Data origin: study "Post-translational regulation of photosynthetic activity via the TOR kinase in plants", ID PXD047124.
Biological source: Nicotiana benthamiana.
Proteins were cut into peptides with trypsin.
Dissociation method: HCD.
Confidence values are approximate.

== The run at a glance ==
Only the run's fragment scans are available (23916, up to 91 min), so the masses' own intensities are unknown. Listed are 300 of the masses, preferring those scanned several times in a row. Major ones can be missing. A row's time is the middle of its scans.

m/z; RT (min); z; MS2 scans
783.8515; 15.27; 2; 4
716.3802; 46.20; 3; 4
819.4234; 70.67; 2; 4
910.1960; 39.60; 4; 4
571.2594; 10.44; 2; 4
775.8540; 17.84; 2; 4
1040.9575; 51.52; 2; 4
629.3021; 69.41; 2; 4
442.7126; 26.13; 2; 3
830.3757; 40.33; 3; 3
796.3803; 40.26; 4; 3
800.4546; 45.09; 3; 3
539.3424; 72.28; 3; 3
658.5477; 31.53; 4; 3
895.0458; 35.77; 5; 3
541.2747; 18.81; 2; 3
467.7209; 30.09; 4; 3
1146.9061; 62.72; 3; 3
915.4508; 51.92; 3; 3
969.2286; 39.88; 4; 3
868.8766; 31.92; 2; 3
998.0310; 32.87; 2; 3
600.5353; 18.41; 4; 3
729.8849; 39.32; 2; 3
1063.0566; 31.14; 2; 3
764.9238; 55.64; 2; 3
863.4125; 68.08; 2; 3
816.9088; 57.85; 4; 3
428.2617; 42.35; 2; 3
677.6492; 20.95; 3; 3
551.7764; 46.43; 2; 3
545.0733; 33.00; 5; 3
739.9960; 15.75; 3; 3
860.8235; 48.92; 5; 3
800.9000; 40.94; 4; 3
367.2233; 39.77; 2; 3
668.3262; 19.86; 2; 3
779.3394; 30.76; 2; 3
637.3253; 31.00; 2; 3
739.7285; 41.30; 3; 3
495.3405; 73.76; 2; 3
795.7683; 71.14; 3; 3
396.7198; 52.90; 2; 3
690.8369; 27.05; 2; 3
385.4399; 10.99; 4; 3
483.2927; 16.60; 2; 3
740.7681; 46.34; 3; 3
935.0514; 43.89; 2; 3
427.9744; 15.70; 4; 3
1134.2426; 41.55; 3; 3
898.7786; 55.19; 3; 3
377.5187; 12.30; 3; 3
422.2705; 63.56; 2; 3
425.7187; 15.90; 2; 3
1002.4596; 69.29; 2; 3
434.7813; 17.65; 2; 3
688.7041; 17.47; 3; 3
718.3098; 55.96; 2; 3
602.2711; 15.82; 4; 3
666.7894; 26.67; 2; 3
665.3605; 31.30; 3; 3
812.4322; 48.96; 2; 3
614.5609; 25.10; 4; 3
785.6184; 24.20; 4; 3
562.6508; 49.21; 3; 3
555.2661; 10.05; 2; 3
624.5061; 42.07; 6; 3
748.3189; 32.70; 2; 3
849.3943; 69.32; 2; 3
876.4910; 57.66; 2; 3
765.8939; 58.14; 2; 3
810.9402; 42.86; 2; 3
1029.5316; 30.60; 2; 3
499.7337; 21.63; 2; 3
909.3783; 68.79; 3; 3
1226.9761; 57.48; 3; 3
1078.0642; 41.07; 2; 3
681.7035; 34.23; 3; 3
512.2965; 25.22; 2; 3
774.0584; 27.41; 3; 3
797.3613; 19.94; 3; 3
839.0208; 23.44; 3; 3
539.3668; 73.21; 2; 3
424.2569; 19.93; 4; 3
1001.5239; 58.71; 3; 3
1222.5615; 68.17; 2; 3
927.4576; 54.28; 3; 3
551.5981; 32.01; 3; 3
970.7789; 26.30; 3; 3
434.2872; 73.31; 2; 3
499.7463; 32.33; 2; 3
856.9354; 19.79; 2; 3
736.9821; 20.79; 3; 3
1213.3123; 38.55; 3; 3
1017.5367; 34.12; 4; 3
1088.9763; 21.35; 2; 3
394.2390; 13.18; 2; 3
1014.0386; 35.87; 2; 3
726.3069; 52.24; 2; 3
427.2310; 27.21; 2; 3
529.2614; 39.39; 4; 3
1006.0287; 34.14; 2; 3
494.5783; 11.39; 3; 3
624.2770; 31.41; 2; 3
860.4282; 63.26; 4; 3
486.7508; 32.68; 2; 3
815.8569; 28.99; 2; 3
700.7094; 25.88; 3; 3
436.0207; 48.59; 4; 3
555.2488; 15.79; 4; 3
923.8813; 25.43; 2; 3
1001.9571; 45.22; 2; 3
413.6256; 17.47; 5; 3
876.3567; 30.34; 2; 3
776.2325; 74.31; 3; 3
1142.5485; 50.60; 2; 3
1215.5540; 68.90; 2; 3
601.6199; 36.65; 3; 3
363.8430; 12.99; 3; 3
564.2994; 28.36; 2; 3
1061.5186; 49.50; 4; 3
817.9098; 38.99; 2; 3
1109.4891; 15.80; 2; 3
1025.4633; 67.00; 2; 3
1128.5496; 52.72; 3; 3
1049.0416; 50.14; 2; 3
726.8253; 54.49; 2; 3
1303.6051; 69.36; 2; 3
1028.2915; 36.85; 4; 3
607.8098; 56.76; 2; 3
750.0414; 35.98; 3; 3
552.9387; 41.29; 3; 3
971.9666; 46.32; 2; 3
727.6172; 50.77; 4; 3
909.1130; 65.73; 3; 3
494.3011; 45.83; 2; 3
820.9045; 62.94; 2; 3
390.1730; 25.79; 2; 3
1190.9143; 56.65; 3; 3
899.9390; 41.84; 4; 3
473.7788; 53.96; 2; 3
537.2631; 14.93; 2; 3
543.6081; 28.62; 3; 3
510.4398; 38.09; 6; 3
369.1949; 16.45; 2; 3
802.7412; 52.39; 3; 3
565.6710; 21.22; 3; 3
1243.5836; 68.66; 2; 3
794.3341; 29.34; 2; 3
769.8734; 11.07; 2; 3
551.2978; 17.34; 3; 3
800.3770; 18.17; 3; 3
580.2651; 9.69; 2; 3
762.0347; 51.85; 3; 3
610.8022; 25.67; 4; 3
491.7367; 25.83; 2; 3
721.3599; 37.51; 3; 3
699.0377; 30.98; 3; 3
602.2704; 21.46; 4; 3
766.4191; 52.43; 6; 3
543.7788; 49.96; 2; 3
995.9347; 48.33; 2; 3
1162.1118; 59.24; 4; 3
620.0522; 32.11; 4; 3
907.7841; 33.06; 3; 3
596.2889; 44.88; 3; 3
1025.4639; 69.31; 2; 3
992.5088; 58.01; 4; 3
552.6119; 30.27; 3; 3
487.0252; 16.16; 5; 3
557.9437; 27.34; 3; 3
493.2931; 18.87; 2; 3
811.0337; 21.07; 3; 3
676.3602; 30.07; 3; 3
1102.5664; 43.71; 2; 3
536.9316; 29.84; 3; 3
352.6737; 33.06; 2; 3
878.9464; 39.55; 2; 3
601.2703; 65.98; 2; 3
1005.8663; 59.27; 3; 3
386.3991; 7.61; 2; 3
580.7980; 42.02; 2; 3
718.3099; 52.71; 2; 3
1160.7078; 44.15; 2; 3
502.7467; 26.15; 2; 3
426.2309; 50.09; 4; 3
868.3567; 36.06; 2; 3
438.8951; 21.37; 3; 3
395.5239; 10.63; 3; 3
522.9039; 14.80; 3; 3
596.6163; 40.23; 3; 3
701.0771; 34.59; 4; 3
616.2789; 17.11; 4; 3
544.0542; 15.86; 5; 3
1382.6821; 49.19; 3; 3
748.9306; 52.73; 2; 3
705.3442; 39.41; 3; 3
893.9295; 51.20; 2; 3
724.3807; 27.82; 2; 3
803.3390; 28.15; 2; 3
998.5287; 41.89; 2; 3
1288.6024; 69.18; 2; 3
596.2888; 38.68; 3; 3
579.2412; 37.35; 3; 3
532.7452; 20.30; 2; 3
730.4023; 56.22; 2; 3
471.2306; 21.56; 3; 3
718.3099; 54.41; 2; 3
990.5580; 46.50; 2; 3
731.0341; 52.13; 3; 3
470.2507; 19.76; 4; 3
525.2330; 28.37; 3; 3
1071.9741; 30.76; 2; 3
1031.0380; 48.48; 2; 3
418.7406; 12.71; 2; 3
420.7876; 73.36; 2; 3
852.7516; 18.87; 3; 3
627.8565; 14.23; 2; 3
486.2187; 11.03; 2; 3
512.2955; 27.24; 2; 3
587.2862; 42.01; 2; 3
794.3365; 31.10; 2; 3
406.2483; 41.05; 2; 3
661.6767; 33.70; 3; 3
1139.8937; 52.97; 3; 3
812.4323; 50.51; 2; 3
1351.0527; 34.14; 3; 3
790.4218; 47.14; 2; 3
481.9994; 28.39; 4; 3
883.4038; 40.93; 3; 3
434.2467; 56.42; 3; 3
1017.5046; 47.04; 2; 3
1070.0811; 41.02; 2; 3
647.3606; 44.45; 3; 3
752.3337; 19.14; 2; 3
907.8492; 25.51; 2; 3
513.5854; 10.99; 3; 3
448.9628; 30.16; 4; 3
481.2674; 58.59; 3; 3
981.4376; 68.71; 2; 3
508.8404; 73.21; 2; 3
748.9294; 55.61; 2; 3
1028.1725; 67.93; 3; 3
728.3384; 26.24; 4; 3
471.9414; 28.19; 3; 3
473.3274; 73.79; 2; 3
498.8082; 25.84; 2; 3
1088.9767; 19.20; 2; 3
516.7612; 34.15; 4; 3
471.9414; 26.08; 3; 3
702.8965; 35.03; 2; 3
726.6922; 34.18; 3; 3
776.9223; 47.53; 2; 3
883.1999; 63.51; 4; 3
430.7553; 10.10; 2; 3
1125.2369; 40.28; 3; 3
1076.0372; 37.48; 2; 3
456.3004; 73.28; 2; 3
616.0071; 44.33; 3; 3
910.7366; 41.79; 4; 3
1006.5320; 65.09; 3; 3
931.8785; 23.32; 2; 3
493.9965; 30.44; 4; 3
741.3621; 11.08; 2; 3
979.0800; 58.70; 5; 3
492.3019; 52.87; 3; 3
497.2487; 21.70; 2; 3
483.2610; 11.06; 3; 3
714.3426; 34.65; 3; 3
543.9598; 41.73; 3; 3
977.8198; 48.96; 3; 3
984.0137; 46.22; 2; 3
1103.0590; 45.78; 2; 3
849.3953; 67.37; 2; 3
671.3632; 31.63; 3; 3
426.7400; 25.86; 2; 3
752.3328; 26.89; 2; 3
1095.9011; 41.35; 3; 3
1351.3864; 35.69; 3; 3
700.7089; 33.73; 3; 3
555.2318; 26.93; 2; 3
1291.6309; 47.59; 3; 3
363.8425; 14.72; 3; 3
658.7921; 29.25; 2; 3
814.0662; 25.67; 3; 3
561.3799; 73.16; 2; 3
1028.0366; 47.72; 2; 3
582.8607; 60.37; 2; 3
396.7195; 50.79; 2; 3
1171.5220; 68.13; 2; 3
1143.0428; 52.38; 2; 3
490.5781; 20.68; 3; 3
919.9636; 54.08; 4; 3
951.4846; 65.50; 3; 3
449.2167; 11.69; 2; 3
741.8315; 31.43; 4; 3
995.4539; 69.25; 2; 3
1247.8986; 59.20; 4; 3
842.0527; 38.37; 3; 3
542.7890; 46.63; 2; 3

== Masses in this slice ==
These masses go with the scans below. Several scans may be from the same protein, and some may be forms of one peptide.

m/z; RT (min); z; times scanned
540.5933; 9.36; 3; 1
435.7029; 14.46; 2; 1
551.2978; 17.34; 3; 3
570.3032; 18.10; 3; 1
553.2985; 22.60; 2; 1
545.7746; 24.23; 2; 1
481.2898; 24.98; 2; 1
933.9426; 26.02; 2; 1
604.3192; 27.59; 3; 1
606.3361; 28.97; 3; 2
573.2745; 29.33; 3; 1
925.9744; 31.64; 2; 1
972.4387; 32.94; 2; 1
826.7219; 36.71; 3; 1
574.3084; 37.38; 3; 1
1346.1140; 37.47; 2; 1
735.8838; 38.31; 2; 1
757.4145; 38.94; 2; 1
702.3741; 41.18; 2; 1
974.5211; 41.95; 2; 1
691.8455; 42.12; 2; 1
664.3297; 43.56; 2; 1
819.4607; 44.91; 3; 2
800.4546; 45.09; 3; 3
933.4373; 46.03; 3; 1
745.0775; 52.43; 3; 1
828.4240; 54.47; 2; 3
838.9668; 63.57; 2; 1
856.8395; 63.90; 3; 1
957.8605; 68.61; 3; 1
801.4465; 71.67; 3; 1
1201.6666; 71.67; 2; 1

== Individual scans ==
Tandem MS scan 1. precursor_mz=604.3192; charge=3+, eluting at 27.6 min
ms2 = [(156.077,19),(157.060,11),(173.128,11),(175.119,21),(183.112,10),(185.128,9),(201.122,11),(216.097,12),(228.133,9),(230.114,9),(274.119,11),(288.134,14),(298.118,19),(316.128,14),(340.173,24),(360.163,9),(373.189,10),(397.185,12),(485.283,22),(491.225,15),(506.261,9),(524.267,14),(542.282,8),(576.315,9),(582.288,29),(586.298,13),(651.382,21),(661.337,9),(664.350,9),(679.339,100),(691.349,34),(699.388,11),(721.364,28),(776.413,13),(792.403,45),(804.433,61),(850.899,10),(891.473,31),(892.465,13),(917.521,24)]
Likeliest peptide: GGGPTHLAILSQPPDTIH
Match probability: 0.90
What each peak is: y1 = 156.077, y5 = 582.288, y6 = 679.339, y6(2+) = 340.173, b8 = 691.349, b9 = 804.433, b10 = 917.521, b15(2+) = 721.364, y6-H2O = 661.337, internal LS-CO = 173.128, internal LS-H2O = 183.112, internal LA = 185.128, internal LS = 201.122, internal SQ = 216.097, internal PPDTI = 524.267

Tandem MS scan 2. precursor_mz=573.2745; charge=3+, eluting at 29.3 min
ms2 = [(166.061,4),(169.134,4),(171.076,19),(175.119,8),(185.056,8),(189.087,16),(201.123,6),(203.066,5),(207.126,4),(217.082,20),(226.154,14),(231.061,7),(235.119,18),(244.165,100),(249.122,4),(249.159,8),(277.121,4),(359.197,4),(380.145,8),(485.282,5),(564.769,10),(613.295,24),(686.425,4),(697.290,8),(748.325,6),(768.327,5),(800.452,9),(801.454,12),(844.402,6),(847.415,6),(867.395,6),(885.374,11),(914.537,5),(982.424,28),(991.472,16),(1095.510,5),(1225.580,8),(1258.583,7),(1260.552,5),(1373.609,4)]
Likeliest peptide: TDYLPHFEADAVDPK
Match probability: 0.99
What each peak is: y2 = 244.165, y8 = 844.402, y9 = 991.472, y10(2+) = 564.769, y11 = 1225.580, y11(2+) = 613.295, b2 = 217.082, b3 = 380.145, b11 = 1260.552, y2-H2O = 226.154, a2 = 189.087, internal PH-CO = 207.126, internal PH = 235.119, internal PHFEAD = 697.290

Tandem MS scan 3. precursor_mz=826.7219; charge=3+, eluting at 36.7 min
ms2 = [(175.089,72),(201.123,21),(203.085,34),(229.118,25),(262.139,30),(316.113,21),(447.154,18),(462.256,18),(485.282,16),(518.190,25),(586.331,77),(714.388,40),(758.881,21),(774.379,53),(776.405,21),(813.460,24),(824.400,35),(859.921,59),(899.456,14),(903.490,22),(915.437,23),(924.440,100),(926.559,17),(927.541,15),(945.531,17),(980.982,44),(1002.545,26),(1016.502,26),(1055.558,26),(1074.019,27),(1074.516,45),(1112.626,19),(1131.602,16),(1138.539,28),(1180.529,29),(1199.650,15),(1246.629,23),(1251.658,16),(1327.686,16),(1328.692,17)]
Likeliest peptide: AMEDAIEAMNGVDLDGRDITVDK
Match probability: 0.99
What each peak is: y2 = 262.139, y4 = 462.256, y8 = 903.490, y10 = 1131.602, y11 = 1246.629, y14(2+) = 758.881, y15(2+) = 824.400, y16(2+) = 859.921, y17(2+) = 924.440, y18(2+) = 980.982, y19(2+) = 1016.502, y20(2+) = 1074.019, y21(2+) = 1138.539, b2 = 203.085, b4 = 447.154, b5 = 518.190, y12-H2O = 1327.686, y17-H2O(2+) = 915.437, a2 = 175.089, internal TV = 201.123, internal DL = 229.118, internal EDA = 316.113, y20(2+) isotope = 1074.516, y12-H2O isotope = 1328.692

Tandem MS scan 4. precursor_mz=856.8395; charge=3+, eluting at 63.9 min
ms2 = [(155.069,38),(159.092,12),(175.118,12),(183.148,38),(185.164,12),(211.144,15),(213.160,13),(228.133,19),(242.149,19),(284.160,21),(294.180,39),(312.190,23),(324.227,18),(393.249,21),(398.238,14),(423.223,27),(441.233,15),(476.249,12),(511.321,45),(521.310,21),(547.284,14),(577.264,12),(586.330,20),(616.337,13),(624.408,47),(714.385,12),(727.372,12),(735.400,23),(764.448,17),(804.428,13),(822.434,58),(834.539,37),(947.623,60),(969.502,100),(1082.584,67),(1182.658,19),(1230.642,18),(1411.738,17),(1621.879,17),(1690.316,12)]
Likeliest peptide: LGIQVLPILPITEVLFSDVQFVK
Match probability: 0.98
What each peak is: y3 = 393.249, y4 = 521.310, y6 = 735.400, y7 = 822.434, y8 = 969.502, y9 = 1082.584, y12 = 1411.738, y14 = 1621.879, b5 = 511.321, b6 = 624.408, b8 = 834.539, b9 = 947.623, y7-H2O = 804.428, y8-H2O(2+) = 476.249, internal LP-CO = 183.148, internal VL-CO = 185.164, internal LP = 211.144, internal VL = 213.160, internal QV = 228.133, internal IQ = 242.149, internal PIT-H2O = 294.180, internal PIT = 312.190, internal LPI = 324.227, internal GIQV = 398.238, internal PITE = 441.233

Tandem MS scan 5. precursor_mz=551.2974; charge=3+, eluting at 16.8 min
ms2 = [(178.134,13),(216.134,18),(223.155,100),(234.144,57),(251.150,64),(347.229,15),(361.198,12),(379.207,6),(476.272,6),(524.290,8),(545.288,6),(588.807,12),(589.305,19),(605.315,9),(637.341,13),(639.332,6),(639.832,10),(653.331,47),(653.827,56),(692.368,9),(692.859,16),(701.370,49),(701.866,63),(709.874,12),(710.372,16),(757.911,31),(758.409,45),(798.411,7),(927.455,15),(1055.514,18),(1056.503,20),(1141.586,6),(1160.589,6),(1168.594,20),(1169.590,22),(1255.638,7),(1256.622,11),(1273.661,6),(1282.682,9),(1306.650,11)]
Likeliest peptide: HIQLAVRNDEELSK
Match probability: 0.99
What each peak is: y2 = 234.144, y3 = 347.229, y4 = 476.272, y5 = 605.315, y10 = 1160.589, y11(2+) = 637.341, y12(2+) = 701.370, y13(2+) = 757.911, b2 = 251.150, b3 = 379.207, b9(2+) = 524.290, b10(2+) = 588.807, b11(2+) = 653.331, b12(2+) = 709.874, y2-H2O = 216.134, y12-H2O(2+) = 692.368, y12-NH3(2+) = 692.859, b3-H2O = 361.198, a2 = 223.155, b11(2+) isotope = 653.827, y12(2+) isotope = 701.866, b12(2+) isotope = 710.372, y13(2+) isotope = 758.409

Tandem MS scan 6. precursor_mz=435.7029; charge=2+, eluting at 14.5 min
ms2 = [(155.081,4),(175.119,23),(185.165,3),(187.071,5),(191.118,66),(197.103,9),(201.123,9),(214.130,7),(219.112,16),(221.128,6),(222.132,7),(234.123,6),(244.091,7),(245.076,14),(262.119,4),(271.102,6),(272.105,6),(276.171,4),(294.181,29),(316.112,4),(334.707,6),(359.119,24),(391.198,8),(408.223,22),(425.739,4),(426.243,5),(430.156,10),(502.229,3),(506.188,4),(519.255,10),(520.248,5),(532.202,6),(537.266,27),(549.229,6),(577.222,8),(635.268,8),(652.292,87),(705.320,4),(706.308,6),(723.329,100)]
Likeliest peptide: FADENFK
Match probability: 0.99
What each peak is: y2 = 294.181, y3 = 408.223, y4 = 537.266, y5 = 652.292, y6 = 723.329, b2 = 219.112, b5 = 577.222, y2-H2O = 276.171, y3-NH3 = 391.198, y4-H2O = 519.255, y5-NH3 = 635.268, y6-H2O = 705.320, y6-NH3 = 706.308, a2 = 191.118, a5 = 549.229, internal AD = 187.071, internal NF-CO = 234.123, internal EN = 244.091, internal DE = 245.076, internal NF = 262.119, internal ADE = 316.112, internal DEN = 359.119, internal ADEN = 430.156, internal DENF = 506.188

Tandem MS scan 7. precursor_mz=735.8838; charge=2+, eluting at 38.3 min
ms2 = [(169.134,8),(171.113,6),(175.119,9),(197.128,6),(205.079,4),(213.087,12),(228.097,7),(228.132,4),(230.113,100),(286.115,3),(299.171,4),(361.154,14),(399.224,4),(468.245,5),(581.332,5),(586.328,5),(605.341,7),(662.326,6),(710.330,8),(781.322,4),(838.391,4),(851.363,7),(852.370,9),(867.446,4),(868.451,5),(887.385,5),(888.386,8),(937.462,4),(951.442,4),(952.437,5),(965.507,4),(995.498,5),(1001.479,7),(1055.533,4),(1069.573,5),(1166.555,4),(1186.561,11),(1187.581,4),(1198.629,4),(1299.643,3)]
Likeliest peptide: LLGDVTIANGGVMPN
Match probability: 0.85
What each peak is: y2 = 230.113, y3 = 361.154, y12 = 1187.581, b4 = 399.224, y2-NH3 = 213.087, y11-NH3 = 1055.533, b6-H2O = 581.332, internal LG = 171.113, internal IAN = 299.171

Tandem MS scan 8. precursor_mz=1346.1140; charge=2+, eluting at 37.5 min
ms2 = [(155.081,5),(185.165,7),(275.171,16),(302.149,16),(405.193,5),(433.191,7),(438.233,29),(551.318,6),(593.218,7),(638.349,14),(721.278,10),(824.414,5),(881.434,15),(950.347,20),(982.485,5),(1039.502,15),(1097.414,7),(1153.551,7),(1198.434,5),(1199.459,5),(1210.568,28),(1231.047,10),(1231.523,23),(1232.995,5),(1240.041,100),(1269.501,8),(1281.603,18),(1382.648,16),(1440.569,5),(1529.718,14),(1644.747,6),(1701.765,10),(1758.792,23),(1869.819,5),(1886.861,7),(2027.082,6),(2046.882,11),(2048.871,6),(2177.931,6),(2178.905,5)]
Likeliest peptide: VIPGFMC(cam)QGGDFTAGNGTGGESIYGAK
Match probability: 0.99
What each peak is: y3 = 275.171, y4 = 438.233, y5 = 551.318, y6 = 638.349, y8 = 824.414, y9 = 881.434, y10 = 982.485, y11 = 1039.502, y12 = 1153.551, y13 = 1210.568, y14 = 1281.603, y15 = 1382.648, y16 = 1529.718, y17 = 1644.747, y18 = 1701.765, y19 = 1758.792, y20 = 1886.861, y21 = 2046.882, y22 = 2177.931, y25(2+) = 1240.041, y20-NH3 = 1869.819, y25-NH3(2+) = 1231.523, a2 = 185.165, internal PG = 155.081, internal PGF = 302.149, internal PGFM = 433.191, internal PGFMC(cam) = 593.218, internal PGFMC(cam)Q = 721.278

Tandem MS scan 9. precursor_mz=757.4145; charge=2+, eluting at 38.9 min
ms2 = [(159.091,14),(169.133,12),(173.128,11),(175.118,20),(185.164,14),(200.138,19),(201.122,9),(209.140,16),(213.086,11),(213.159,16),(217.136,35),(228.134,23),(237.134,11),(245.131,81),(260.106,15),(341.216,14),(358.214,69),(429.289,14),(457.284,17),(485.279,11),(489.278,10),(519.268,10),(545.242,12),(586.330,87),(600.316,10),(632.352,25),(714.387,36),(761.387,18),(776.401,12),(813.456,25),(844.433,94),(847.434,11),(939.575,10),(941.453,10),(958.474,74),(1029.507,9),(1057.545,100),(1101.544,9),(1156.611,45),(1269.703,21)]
Likeliest peptide: MLLVVNPDIC(cam)LAR
Match probability: 0.99
What each peak is: y1 = 175.118, y4 = 519.268, y5 = 632.352, y7 = 844.433, y8 = 958.474, y9 = 1057.545, y10 = 1156.611, y11 = 1269.703, b2 = 245.131, b3 = 358.214, b4 = 457.284, y8-NH3 = 941.453, a2 = 217.136, a4 = 429.289, internal LV-CO = 185.164, internal PD = 213.086, internal LV = 213.159

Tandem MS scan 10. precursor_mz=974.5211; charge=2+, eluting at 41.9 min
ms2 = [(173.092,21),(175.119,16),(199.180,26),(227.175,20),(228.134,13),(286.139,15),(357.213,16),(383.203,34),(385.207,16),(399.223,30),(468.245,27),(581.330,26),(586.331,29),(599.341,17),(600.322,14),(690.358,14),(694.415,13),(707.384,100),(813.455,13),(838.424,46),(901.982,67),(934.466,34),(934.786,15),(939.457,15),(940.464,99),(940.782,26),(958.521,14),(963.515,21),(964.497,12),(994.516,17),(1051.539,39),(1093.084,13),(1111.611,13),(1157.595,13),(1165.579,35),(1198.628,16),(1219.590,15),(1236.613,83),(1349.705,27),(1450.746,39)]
Against scan 7, this peptide measures about 477.27 Da heavier. Shared peaks include that scan's b4. Shifted by that mass: that scan's y2 to 707.384 (y6 here), y3 to 838.424 (y7 here).
Likeliest peptide: LLGDVTIANGGVMPNIHNL
Match probability: 0.99
What each peak is: y3 = 383.203, y6 = 707.384, y7 = 838.424, y9 = 994.516, y10 = 1051.539, y11 = 1165.579, y12 = 1236.613, y13 = 1349.705, y14 = 1450.746, b2 = 227.175, b4 = 399.223, b6 = 599.341, y2-H2O = 228.134, y6-NH3 = 690.358, y12-NH3 = 1219.590, b6-H2O = 581.330, b7-H2O = 694.415, a2 = 199.180, internal LGD = 286.139, internal LGDV = 385.207

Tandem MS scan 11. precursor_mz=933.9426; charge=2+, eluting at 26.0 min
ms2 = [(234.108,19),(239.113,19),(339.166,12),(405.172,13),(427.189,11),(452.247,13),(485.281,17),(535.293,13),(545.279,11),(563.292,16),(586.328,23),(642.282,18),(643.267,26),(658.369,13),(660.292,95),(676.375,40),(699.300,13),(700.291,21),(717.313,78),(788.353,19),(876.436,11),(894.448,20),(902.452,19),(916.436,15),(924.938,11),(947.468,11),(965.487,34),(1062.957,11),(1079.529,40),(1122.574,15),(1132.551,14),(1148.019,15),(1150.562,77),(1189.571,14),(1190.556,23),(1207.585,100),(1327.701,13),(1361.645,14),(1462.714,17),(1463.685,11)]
Likeliest peptide: HTGPGILSMANAGPGTNGSQ
Match probability: 0.99
What each peak is: y2 = 234.108, y4 = 405.172, y7 = 660.292, y8 = 717.313, y9 = 788.353, b2 = 239.113, b6 = 563.292, b7 = 676.375, b9 = 894.448, b10 = 965.487, b11 = 1079.529, b12 = 1150.562, b13 = 1207.585, b15 = 1361.645, b16 = 1462.714, y7-H2O = 642.282, y7-NH3 = 643.267, y8-H2O = 699.300, y8-NH3 = 700.291, b6-H2O = 545.279, b7-H2O = 658.369, b9-H2O = 876.436, b10-H2O = 947.468, b12-H2O = 1132.551, b13-H2O = 1189.571, b13-NH3 = 1190.556, a6 = 535.293, a12 = 1122.574, precursor-H2O(2+) = 924.938, internal PGTNG = 427.189

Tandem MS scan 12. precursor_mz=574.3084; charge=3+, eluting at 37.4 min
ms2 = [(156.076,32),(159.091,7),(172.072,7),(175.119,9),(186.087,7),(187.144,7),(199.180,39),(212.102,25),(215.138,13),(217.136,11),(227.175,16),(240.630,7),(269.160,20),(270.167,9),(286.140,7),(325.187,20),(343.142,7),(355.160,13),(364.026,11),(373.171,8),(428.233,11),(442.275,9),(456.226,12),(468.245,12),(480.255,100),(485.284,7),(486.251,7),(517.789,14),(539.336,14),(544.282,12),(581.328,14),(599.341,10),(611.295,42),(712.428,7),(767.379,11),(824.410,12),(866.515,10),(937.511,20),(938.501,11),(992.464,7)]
Relative to scan 10, this peptide measures about 227.12 Da lighter. Recurring here: scan 10's b2 and b6. Moved by the same mass: that scan's y3 to 156.076 (y1 here), y6 to 480.255 (y4 here), y7 to 611.295 (y5 here), y9 to 767.379 (y7 here), y10 to 824.410 (y8 here).
Likeliest peptide: LLGDVTIANGGVMPNIH
Match probability: 0.99
What each peak is: y1 = 156.076, y2 = 269.160, y4 = 480.255, y4(2+) = 240.630, y5 = 611.295, y7 = 767.379, y8 = 824.410, b2 = 227.175, b6 = 599.341, b7 = 712.428, y10-NH3 = 992.464, b6-H2O = 581.328, b10-NH3 = 937.511, a2 = 199.180, internal NG = 172.072, internal AN = 186.087, internal TI-CO = 187.144, internal PN = 212.102, internal TI = 215.138, internal LGD = 286.140, internal PNI = 325.187, internal MPN = 343.142, internal GDVT = 373.171, internal MPNI = 456.226

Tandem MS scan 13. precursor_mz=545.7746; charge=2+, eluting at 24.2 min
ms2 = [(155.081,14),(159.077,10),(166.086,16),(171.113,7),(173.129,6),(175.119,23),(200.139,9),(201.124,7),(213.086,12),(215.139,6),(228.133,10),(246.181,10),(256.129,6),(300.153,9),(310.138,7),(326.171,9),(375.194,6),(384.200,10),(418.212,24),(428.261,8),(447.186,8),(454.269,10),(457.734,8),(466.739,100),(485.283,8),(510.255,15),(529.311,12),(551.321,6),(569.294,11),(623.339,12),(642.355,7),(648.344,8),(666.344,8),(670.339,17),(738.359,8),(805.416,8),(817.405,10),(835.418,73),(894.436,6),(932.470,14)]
Likeliest peptide: TGPPDIKDTF
Match probability: 0.99
What each peak is: y1 = 166.086, y4 = 510.255, y5 = 623.339, y6 = 738.359, y7 = 835.418, y7(2+) = 418.212, y8 = 932.470, y8(2+) = 466.739, b2 = 159.077, b3 = 256.129, y7-H2O = 817.405, y8-H2O(2+) = 457.734, a3 = 228.133, internal GP = 155.081, internal PD = 213.086, internal PPD = 310.138, internal PDI = 326.171, internal PPDIK = 551.321, internal PDIKD = 569.294, internal PPDIKD = 666.344, internal PDIKDT = 670.339

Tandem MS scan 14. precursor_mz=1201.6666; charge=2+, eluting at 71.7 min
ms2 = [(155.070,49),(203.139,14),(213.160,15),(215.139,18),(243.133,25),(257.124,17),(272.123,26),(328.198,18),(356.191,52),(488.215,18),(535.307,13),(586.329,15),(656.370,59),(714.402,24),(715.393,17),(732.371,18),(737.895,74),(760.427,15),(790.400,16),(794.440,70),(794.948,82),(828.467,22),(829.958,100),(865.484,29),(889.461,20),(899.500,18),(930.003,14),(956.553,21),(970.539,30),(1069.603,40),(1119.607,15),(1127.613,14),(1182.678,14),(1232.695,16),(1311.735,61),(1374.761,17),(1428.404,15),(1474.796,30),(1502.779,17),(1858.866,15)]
Likeliest peptide: VGAGAPVYLAAVLEYLAAEVLELA
Match probability: 0.90
What each peak is: y2 = 203.139, b5 = 356.191, b9 = 828.467, b10 = 899.500, b11 = 970.539, b12 = 1069.603, b13 = 1182.678, b14 = 1311.735, b15 = 1474.796, a5 = 328.198, internal GAGA = 257.124, internal AAE = 272.123

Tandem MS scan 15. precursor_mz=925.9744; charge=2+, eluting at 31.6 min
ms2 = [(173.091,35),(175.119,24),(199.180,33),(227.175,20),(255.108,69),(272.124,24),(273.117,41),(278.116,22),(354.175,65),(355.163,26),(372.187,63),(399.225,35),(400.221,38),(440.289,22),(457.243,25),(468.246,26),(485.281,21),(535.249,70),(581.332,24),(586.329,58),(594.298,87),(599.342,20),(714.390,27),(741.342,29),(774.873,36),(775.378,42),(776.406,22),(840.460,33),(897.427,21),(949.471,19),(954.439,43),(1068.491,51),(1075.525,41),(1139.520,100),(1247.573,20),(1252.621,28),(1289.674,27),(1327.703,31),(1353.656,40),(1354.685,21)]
Against scan 10, this peptide measures about 97.09 Da lighter. Shared peaks include scan 10's b2, b4 and b6. Shifted by that mass: scan 10's y7 to 741.342 (y6 here), y9 to 897.427 (y8 here), y10 to 954.439 (y9 here), y11 to 1068.491 (y10 here), y12 to 1139.520 (y11 here).
Likeliest peptide: LLGDVTIANGGVM(ox)PNIHN
Match probability: 0.99
What each peak is: y5 = 594.298, y6 = 741.342, y8 = 897.427, y9 = 954.439, y10 = 1068.491, y11 = 1139.520, y12 = 1252.621, y13 = 1353.656, b2 = 227.175, b4 = 399.225, b6 = 599.342, b14 = 1354.685, y7-CH4SO = 776.406, y11-CH4SO = 1075.525, y15-H2O(2+) = 775.378, b6-H2O = 581.332, a2 = 199.180, internal GDV = 272.124, internal TIAN = 400.221

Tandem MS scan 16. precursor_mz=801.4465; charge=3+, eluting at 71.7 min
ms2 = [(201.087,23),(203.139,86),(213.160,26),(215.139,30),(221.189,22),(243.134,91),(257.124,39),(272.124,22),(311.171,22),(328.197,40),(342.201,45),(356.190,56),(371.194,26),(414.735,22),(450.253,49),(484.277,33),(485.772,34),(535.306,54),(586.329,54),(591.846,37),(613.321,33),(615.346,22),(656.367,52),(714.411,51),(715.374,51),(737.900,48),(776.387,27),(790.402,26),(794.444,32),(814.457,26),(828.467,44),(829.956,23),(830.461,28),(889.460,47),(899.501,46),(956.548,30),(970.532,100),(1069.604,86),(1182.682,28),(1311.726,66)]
The same neutral mass as scan 14, at another charge and at about the same time. Shared peaks include that scan's b5, b9, b10, b11, b12, b13, b14 and y2.
Likeliest peptide: VGAGAPVYLAAVLEYLAAEVLELA
Match probability: 0.90
What each peak is: y2 = 203.139, b5 = 356.190, b8 = 715.374, b9 = 828.467, b10 = 899.501, b11 = 970.532, b12 = 1069.604, b13 = 1182.682, b14 = 1311.726, a5 = 328.197, internal GAGA = 257.124, internal AAE = 272.124, internal VLE = 342.201, internal AAEV = 371.194, internal PVYLAA = 615.346

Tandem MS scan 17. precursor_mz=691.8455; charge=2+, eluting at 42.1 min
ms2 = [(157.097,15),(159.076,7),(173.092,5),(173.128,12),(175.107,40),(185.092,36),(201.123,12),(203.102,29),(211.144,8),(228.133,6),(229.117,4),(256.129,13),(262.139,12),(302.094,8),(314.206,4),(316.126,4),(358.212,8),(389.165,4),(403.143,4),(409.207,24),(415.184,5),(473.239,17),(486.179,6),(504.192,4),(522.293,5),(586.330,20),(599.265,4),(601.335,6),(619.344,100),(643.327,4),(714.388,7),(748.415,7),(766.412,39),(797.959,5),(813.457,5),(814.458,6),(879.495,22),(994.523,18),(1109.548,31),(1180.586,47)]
Likeliest peptide: TTADDLFPLFDK
Match probability: 0.99
What each peak is: y2 = 262.139, y3 = 409.207, y4 = 522.293, y5 = 619.344, y6 = 766.412, y7 = 879.495, y8 = 994.523, y9 = 1109.548, y10 = 1180.586, b2 = 203.102, b4 = 389.165, b5 = 504.192, y5-H2O = 601.335, b2-H2O = 185.092, b3-H2O = 256.129, b5-H2O = 486.179, b6-H2O = 599.265, a2 = 175.107, internal TA = 173.092, internal DL-CO = 201.123, internal PL = 211.144, internal DL = 229.117, internal LFP = 358.212, internal TADD = 403.143, internal ADDL = 415.184, internal DLFP = 473.239

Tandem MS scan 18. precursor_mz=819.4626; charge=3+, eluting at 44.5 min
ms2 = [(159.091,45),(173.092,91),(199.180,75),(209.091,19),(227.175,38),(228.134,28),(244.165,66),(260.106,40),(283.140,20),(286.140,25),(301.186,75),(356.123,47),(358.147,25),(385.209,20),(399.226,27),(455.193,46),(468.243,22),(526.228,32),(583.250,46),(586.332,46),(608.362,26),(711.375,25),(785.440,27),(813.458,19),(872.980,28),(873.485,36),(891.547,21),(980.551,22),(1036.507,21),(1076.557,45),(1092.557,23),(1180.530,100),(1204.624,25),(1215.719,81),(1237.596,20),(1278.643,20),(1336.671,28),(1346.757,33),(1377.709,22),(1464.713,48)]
Likeliest peptide: LLGDVTIANGGVMPNIH(cam)NLLLPK
Match probability: 0.35
What each peak is: y2 = 244.165, y7 = 891.547, y10 = 1215.719, y10(2+) = 608.362, y11 = 1346.757, y16(2+) = 872.980, b2 = 227.175, b4 = 399.226, a2 = 199.180, precursor-H2O(3+) = 813.458, internal LGD = 286.140, internal LGDV = 385.209, y16(2+) isotope = 873.485

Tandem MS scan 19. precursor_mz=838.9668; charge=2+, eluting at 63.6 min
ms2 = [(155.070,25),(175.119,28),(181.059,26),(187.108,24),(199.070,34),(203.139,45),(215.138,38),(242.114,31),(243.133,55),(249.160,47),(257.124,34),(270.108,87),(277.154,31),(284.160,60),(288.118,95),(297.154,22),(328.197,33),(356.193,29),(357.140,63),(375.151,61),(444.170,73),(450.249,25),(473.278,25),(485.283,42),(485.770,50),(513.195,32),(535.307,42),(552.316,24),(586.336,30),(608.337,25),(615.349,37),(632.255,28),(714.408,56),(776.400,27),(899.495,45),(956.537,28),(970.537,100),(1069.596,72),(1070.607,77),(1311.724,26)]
Compared with scan 16, this peptide measures about 725.40 Da lighter. Shared peaks include scan 16's b5, b10, b11, b12, b14 and y2.
Likeliest peptide: VGAGAPVYLAAVLEYLA
Match probability: 0.90
What each peak is: y2 = 203.139, y5 = 608.337, b5 = 356.193, b7 = 552.316, b10 = 899.495, b11 = 970.537, b12 = 1069.596, b14 = 1311.724, a5 = 328.197, internal GAGA = 257.124, internal AGAP = 297.154, internal PVYL = 473.278, internal PVYLAA = 615.349, b12 isotope = 1070.607

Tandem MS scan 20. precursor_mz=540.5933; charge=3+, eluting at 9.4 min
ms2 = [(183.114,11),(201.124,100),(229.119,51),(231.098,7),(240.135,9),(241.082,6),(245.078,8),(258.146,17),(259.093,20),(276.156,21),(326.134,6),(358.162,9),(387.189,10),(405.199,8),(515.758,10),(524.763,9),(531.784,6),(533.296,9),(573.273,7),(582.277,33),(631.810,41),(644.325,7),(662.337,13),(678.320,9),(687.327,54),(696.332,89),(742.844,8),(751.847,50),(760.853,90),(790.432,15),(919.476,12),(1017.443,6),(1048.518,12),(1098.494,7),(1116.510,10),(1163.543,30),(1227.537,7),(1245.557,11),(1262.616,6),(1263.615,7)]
Likeliest peptide: VEEVDEEKEKEEK
Match probability: 0.99
What each peak is: y2 = 276.156, y3 = 405.199, y4 = 533.296, y5 = 662.337, y6 = 790.432, y7 = 919.476, y8 = 1048.518, y8(2+) = 524.763, y9 = 1163.543, y9(2+) = 582.277, y10 = 1262.616, y10(2+) = 631.810, y11(2+) = 696.332, y12(2+) = 760.853, b2 = 229.119, b3 = 358.162, y2-H2O = 258.146, y3-H2O = 387.189, y5-H2O = 644.325, y8-H2O(2+) = 515.758, y9-H2O(2+) = 573.273, y11-H2O(2+) = 687.327, y12-H2O(2+) = 751.847, a2 = 201.124, internal EE-CO = 231.098, internal EE-H2O = 241.082, internal DE = 245.078, internal EE = 259.093, y10 isotope = 1263.615

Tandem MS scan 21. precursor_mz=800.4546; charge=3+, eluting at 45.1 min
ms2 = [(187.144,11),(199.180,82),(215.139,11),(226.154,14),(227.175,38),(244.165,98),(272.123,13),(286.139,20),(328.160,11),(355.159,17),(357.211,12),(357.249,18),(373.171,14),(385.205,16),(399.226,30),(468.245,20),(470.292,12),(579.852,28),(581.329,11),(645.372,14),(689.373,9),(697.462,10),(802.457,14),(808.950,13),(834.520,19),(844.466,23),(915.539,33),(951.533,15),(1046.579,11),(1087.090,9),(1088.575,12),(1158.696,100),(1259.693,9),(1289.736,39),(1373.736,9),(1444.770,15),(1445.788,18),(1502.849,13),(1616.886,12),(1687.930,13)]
Compared with scan 10, this peptide measures about 451.31 Da heavier. The peaks in common include that scan's b2 and b4. Shifted by that mass: that scan's y3 to 834.520 (y7 here), y6 to 1158.696 (y10 here), y7 to 1289.736 (y11 here), y10 to 1502.849 (y14 here), y11 to 1616.886 (y15 here).
Likeliest peptide: LLGDVTIANGGVMPNIHNLLLPK
Match probability: 0.99
What each peak is: y2 = 244.165, y3 = 357.249, y6 = 697.462, y7 = 834.520, y10 = 1158.696, y10(2+) = 579.852, y11 = 1289.736, y11(2+) = 645.372, y14 = 1502.849, y15 = 1616.886, y15(2+) = 808.950, y16 = 1687.930, y16(2+) = 844.466, y18(2+) = 951.533, y21(2+) = 1087.090, b2 = 227.175, b4 = 399.226, y2-H2O = 226.154, b6-H2O = 581.329, a2 = 199.180, internal TI-CO = 187.144, internal TI = 215.139, internal GDV = 272.123, internal LGD = 286.139, internal NGGV = 328.160, internal GDVT = 373.171, internal LGDV = 385.205, internal PNIHNL = 689.373

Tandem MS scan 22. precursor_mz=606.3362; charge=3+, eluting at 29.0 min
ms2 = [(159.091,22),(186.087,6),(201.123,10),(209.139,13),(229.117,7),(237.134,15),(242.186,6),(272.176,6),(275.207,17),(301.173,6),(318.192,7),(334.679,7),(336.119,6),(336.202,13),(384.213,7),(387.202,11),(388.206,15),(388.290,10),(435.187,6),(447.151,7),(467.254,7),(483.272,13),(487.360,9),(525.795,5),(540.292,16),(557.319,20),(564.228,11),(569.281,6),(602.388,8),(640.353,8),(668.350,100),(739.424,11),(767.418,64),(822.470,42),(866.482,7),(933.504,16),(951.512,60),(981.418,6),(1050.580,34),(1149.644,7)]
Likeliest peptide: HVVFGQVVEGYDVIKK
Match probability: 0.99
What each peak is: y2 = 275.207, y3 = 388.290, y4 = 487.360, y5 = 602.388, y7 = 822.470, y8 = 951.512, y9 = 1050.580, y9(2+) = 525.795, y10 = 1149.644, b2 = 237.134, b3 = 336.202, b4 = 483.272, b5 = 540.292, b6 = 668.350, b6(2+) = 334.679, b7 = 767.418, b7(2+) = 384.213, b8 = 866.482, y8-H2O = 933.504, y8-H2O(2+) = 467.254, b3-H2O = 318.192, a2 = 209.139, a6 = 640.353, a7 = 739.424, internal GQ = 186.087, internal VE-CO = 201.123, internal VE = 229.117, internal IK = 242.186, internal GYD = 336.119, internal GYDV = 435.187

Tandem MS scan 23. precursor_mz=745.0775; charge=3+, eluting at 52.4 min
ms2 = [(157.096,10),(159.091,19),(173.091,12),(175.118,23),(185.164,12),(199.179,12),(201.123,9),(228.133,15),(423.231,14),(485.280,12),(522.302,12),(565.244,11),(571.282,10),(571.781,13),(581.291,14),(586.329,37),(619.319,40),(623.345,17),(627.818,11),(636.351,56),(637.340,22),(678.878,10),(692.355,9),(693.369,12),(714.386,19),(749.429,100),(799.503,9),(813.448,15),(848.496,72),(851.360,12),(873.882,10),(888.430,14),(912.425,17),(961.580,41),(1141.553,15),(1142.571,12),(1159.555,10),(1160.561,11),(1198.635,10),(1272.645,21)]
Likeliest peptide: TGPPDIKDTFSLLVLNVTFR
Match probability: 0.90
What each peak is: y1 = 175.118, y3 = 423.231, y4 = 522.302, y5 = 636.351, y6 = 749.429, y7 = 848.496, y8 = 961.580, b6 = 581.291, b11 = 1159.555, b12 = 1272.645, b13(2+) = 693.369, y5-NH3 = 619.319, b7-NH3 = 692.355, b11-H2O = 1141.553, b11-H2O(2+) = 571.282, b12-H2O(2+) = 627.818, a3 = 228.133, internal SL = 201.123, b11-H2O(2+) isotope = 571.781, b11 isotope = 1160.561

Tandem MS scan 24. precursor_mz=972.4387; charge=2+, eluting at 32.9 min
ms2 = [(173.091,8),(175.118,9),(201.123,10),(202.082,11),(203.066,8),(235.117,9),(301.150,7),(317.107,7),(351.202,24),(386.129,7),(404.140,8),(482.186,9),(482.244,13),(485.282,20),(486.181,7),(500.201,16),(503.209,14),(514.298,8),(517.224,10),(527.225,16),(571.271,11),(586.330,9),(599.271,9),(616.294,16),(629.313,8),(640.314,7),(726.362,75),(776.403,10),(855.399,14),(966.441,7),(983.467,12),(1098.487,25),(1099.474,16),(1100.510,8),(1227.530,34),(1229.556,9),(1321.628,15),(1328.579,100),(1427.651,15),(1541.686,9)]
Likeliest peptide: LSDSNVTEDQEPFMGFK
Match probability: 0.99
What each peak is: y3 = 351.202, y4 = 482.244, y5 = 629.313, y6 = 726.362, y7 = 855.399, y8 = 983.467, y9 = 1098.487, y10 = 1227.530, y11 = 1328.579, y12 = 1427.651, y13 = 1541.686, b2 = 201.123, b5 = 517.224, b6 = 616.294, y8-NH3 = 966.441, b5-NH3 = 500.201, b6-NH3 = 599.271, internal SN = 202.082, internal SD = 203.066, internal SNV = 301.150, internal DSN = 317.107, internal SDSN = 404.140

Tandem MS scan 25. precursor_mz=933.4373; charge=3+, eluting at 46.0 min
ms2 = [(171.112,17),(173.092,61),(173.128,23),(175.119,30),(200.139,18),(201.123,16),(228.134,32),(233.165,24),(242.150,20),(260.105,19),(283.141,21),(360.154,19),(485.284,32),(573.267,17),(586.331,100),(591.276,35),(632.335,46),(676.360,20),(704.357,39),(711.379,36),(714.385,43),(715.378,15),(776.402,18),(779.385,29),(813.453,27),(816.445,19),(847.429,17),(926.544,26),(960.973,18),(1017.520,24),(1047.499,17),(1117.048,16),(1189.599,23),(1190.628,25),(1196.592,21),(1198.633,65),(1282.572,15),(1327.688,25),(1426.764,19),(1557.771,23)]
Likeliest peptide: not identified

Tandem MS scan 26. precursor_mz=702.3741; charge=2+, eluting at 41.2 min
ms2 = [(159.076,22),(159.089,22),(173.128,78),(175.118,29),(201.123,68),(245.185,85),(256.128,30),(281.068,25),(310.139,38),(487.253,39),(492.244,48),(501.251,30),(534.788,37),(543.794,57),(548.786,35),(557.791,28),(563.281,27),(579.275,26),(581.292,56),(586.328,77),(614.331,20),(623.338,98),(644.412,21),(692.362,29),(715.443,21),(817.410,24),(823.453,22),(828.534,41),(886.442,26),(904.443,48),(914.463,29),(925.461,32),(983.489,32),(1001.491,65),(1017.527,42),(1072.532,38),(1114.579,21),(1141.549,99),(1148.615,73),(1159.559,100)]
Against scan 13, this peptide measures about 313.20 Da heavier. Shared peaks include that scan's b2 and b3. Shifted by that mass, divided by the ion's charge: scan 13's y4 to 823.453 (y7 here), y7 to 1148.615 (y10 here), y8(2+) to 623.338 (y11(2+) here).
Likeliest peptide: TGPPDIKDTFSLL
Match probability: 0.99
What each peak is: y2 = 245.185, y7 = 823.453, y10 = 1148.615, y11(2+) = 623.338, b2 = 159.076, b3 = 256.128, b6 = 581.292, b9 = 925.461, b10 = 1072.532, b11 = 1159.559, y11-H2O(2+) = 614.331, b6-H2O = 563.281, b7-NH3 = 692.362, b11-H2O = 1141.549, internal SL-CO = 173.128, internal SL = 201.123, internal PPD = 310.139, internal KDTF = 492.244

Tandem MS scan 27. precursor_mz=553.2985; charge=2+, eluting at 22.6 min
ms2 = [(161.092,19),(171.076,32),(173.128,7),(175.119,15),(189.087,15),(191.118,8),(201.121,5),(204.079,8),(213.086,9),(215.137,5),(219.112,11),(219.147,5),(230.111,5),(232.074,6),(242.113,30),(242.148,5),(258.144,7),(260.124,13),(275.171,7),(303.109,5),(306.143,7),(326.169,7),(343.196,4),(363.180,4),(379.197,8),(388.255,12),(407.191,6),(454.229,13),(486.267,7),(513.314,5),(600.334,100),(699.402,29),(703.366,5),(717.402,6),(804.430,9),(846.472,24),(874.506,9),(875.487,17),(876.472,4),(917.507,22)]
Likeliest peptide: TSAFVPDLQK
Match probability: 0.99
What each peak is: y2 = 275.171, y3 = 388.255, y5 = 600.334, y6 = 699.402, y7 = 846.472, y8 = 917.507, b2 = 189.087, b3 = 260.124, b4 = 407.191, y2-NH3 = 258.144, b2-H2O = 171.076, b3-H2O = 242.113, a2 = 161.092, a4 = 379.197, internal AF-CO = 191.118, internal PD = 213.086, internal AF = 219.112, internal LQ = 242.148, internal SAF = 306.143, internal PDL = 326.169, internal PDLQ = 454.229

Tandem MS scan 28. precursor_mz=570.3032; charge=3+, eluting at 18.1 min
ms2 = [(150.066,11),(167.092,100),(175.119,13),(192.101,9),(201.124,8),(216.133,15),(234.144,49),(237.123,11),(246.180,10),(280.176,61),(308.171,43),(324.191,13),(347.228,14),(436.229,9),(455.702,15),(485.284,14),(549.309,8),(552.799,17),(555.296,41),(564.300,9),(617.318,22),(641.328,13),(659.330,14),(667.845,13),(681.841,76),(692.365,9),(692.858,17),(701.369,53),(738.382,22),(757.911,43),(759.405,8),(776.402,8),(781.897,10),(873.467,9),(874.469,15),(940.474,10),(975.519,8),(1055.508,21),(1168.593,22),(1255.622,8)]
Relative to scan 5, this peptide measures about 57.02 Da heavier. Recurring here: scan 5's y2, y3, y12(2+) and y13(2+). Moved by the same mass, divided by the ion's charge: scan 5's b2 to 308.171, b3 to 436.229, b9(2+) to 552.799, b10(2+) to 617.318, b11(2+) to 681.841.
Likeliest peptide: H(cam)IQLAVRNDEELSK
Match probability: 0.80
Next best: (cam)-HIQLAVRNDEELSK (0.10)
What each peak is under the best match: y2 = 234.144, y3 = 347.228, y12(2+) = 701.369, y13(2+) = 757.911, b2 = 308.171, b3 = 436.229, b4 = 549.309, b9(2+) = 552.799, b10(2+) = 617.318, b11(2+) = 681.841, b12(2+) = 738.382, b13(2+) = 781.897, y2-H2O = 216.133, y12-H2O(2+) = 692.365, y12-NH3(2+) = 692.858, a1 = 167.092, a2 = 280.176, precursor-H2O(3+) = 564.300, internal LS = 201.124

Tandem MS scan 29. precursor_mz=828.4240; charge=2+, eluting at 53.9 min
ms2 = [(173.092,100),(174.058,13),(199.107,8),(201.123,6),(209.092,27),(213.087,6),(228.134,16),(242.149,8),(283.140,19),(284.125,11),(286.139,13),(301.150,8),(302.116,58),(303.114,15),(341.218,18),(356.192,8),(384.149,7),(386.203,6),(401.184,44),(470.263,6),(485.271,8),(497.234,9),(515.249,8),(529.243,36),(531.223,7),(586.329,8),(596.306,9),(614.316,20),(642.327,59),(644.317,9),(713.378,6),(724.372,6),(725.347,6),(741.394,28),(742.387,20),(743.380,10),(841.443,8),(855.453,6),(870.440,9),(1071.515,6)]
Likeliest peptide: not identified

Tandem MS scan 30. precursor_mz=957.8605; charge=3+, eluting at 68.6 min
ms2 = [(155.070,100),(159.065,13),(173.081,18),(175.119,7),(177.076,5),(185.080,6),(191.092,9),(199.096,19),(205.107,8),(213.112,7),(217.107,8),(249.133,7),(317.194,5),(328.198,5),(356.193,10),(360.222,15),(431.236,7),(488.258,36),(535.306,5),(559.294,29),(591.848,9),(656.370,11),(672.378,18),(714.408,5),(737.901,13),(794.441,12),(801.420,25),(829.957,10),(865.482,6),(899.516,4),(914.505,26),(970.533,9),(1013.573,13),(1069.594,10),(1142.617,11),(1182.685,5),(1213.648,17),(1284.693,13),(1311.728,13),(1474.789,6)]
Relative to scan 14, this peptide measures about 469.24 Da heavier. Shared peaks include that scan's b5, b11, b12, b13, b14 and b15. Shifted by that mass: that scan's y2 to 672.378 (y7 here).
Likeliest peptide: VGAGAPVYLAAVLEYLAAEVLELAGNAAR
Match probability: 0.99
What each peak is: y1 = 175.119, y3 = 317.194, y4 = 431.236, y5 = 488.258, y6 = 559.294, y7 = 672.378, y8 = 801.420, y9 = 914.505, y10 = 1013.573, y11 = 1142.617, y12 = 1213.648, y13 = 1284.693, b5 = 356.193, b11 = 970.533, b12 = 1069.594, b13 = 1182.685, b14 = 1311.728, b15 = 1474.789, a5 = 328.198

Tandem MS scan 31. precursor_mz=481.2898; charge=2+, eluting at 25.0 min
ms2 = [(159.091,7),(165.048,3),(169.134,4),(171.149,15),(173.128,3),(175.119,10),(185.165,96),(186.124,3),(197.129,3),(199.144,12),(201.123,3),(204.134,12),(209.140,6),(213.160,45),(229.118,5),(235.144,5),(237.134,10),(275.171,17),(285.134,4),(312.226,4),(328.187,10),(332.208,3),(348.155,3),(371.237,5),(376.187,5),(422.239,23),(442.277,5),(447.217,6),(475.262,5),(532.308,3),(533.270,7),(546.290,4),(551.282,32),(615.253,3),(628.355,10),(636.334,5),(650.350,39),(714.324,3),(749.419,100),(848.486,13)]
Likeliest peptide: LVVVEFAGK
Match probability: 0.99
What each peak is: y2 = 204.134, y3 = 275.171, y4 = 422.239, y5 = 551.282, y6 = 650.350, y7 = 749.419, y8 = 848.486, b2 = 213.160, b3 = 312.226, y2-H2O = 186.124, y5-H2O = 533.270, a2 = 185.165, internal VV-CO = 171.149, internal VV = 199.144, internal VE-CO = 201.123, internal VE = 229.118, internal VVE = 328.187, internal EFA = 348.155, internal VEF = 376.187

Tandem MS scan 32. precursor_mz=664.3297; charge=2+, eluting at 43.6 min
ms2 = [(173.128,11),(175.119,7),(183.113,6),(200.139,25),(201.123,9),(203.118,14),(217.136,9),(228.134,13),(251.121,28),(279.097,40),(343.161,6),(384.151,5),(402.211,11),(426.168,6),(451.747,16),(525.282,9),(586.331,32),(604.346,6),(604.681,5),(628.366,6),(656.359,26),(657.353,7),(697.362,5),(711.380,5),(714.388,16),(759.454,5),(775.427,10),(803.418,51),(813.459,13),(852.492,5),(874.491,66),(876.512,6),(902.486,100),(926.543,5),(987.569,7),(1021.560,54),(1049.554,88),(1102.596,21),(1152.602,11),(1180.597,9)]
Likeliest peptide: RPPSAFFVFME
Match probability: 0.99
What each peak is: y2 = 279.097, y3 = 426.168, b7 = 803.418, b7(2+) = 402.211, b8 = 902.486, b8(2+) = 451.747, b9 = 1049.554, b9(2+) = 525.282, b10 = 1180.597, a7 = 775.427, a8 = 874.491, a9 = 1021.560, a10 = 1152.602

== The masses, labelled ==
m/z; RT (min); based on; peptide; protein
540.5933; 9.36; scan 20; VEEVDEEKEKEEK; Heat shock cognate protein 80-like (A0A1U7VN87)
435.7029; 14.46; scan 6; FADENFK; Peptidyl-prolyl cis-trans isomerase (A0A1U7XG51)
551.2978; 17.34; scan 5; HIQLAVRNDEELSK; Histone H2A (A0A1U7YHX2)
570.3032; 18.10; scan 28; H(cam)IQLAVRNDEELSK (site uncertain); Histone H2A (A0A1U7YHX2)
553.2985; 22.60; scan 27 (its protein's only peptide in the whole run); TSAFVPDLQK; Formamidopyrimidine-DNA glycosylase isoform X1 (A0A1U7V8V1) (rests on one peptide)
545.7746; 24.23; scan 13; TGPPDIKDTF; Serine/arginine-rich splicing factor SC35-like (A0A1U7VHT6)
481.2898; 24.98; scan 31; LVVVEFAGK; Thioredoxin-like protein CDSP32, chloroplastic (A0A1U7VUN9)
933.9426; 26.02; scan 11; HTGPGILSMANAGPGTNGSQ; Peptidyl-prolyl cis-trans isomerase (A0A1U7XG51)
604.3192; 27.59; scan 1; GGGPTHLAILSQPPDTIH; Phosphoenolpyruvate carboxylase (A0A1U7VJ78)
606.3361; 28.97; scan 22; HVVFGQVVEGYDVIKK; Peptidyl-prolyl cis-trans isomerase (A0A1U7XG51)
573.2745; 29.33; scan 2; TDYLPHFEADAVDPK; Chloroplast stem-loop binding protein of 41 kDa b, chloroplastic (A0A1U7X1U7)
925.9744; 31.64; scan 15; LLGDVTIANGGVM(ox)PNIHN; Histone H2A (A0A1U7YHX2)
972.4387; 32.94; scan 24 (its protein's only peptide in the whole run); LSDSNVTEDQEPFMGFK; Myosin IB heavy chain (A0A1U7XY44) (rests on one peptide)
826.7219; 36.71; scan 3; AMEDAIEAMNGVDLDGRDITVDK; Glycine-rich RNA-binding protein-like (Q42412)
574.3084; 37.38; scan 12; LLGDVTIANGGVMPNIH; Histone H2A (A0A1U7YHX2)
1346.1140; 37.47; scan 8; VIPGFMC(cam)QGGDFTAGNGTGGESIYGAK; Peptidyl-prolyl cis-trans isomerase (A0A1U7XG51)
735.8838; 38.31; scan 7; LLGDVTIANGGVMPN; Histone H2A (A0A1U7YHX2)
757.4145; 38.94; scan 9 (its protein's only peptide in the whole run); MLLVVNPDIC(cam)LAR; Ankyrin repeat-containing protein At5g02620-like (A0A1S3X7G1) (rests on one peptide)
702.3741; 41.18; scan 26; TGPPDIKDTFSLL; Serine/arginine-rich splicing factor SC35-like (A0A1U7VHT6)
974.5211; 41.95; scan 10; LLGDVTIANGGVMPNIHNL; Histone H2A (A0A1U7YHX2)
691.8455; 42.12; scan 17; TTADDLFPLFDK; Serine/arginine-rich splicing factor SC35-like (A0A1U7VHT6)
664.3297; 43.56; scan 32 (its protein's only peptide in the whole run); RPPSAFFVFME; HMG1/2-like protein (A0A1U7YXR9) (rests on one peptide)
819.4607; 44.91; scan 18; LLGDVTIANGGVMPNIH(cam)NLLLPK (only a guess); Histone H2A (A0A1U7YHX2), if the peptide is right
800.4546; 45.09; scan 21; LLGDVTIANGGVMPNIHNLLLPK; Histone H2A (A0A1U7YHX2)
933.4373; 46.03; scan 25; unknown; -
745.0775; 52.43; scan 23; TGPPDIKDTFSLLVLNVTFR; Serine/arginine-rich splicing factor SC35-like (A0A1U7VHT6)
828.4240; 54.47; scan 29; unknown; -
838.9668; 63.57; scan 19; VGAGAPVYLAAVLEYLA; Histone H2A (A0A1U7YHX2)
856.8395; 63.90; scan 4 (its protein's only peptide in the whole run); LGIQVLPILPITEVLFSDVQFVK; glucan endo-1,3-beta-D-glucosidase (A0A1U7VY96) (rests on one peptide)
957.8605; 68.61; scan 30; VGAGAPVYLAAVLEYLAAEVLELAGNAAR; Histone H2A (A0A1U7YHX2)
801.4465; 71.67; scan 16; VGAGAPVYLAAVLEYLAAEVLELA; Histone H2A (A0A1U7YHX2)
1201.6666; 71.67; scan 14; VGAGAPVYLAAVLEYLAAEVLELA; Histone H2A (A0A1U7YHX2)

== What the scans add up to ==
- Scans 5, 7, 10, 12, 14, 15, 16, 19, 21, 28 and 30: 9 peptides of Histone H2A (LOC104249036, A0A1U7YHX2, Nicotiana sylvestris). These scans cover residues 45-73 and 84-120 of its 133 residues. Scan 18 may belong here too.
- Scans 6, 8, 11 and 22: 4 peptides of Peptidyl-prolyl cis-trans isomerase (LOC104236415, A0A1U7XG51, Nicotiana sylvestris). These scans cover residues 63-96, 99-118 and 133-148 of its 172 residues.
- Scans 13, 17, 23 and 26: 4 peptides of Serine/arginine-rich splicing factor SC35-like (LOC104213588, A0A1U7VHT6, Nicotiana sylvestris). These scans cover residues 7-38 of its 254 residues.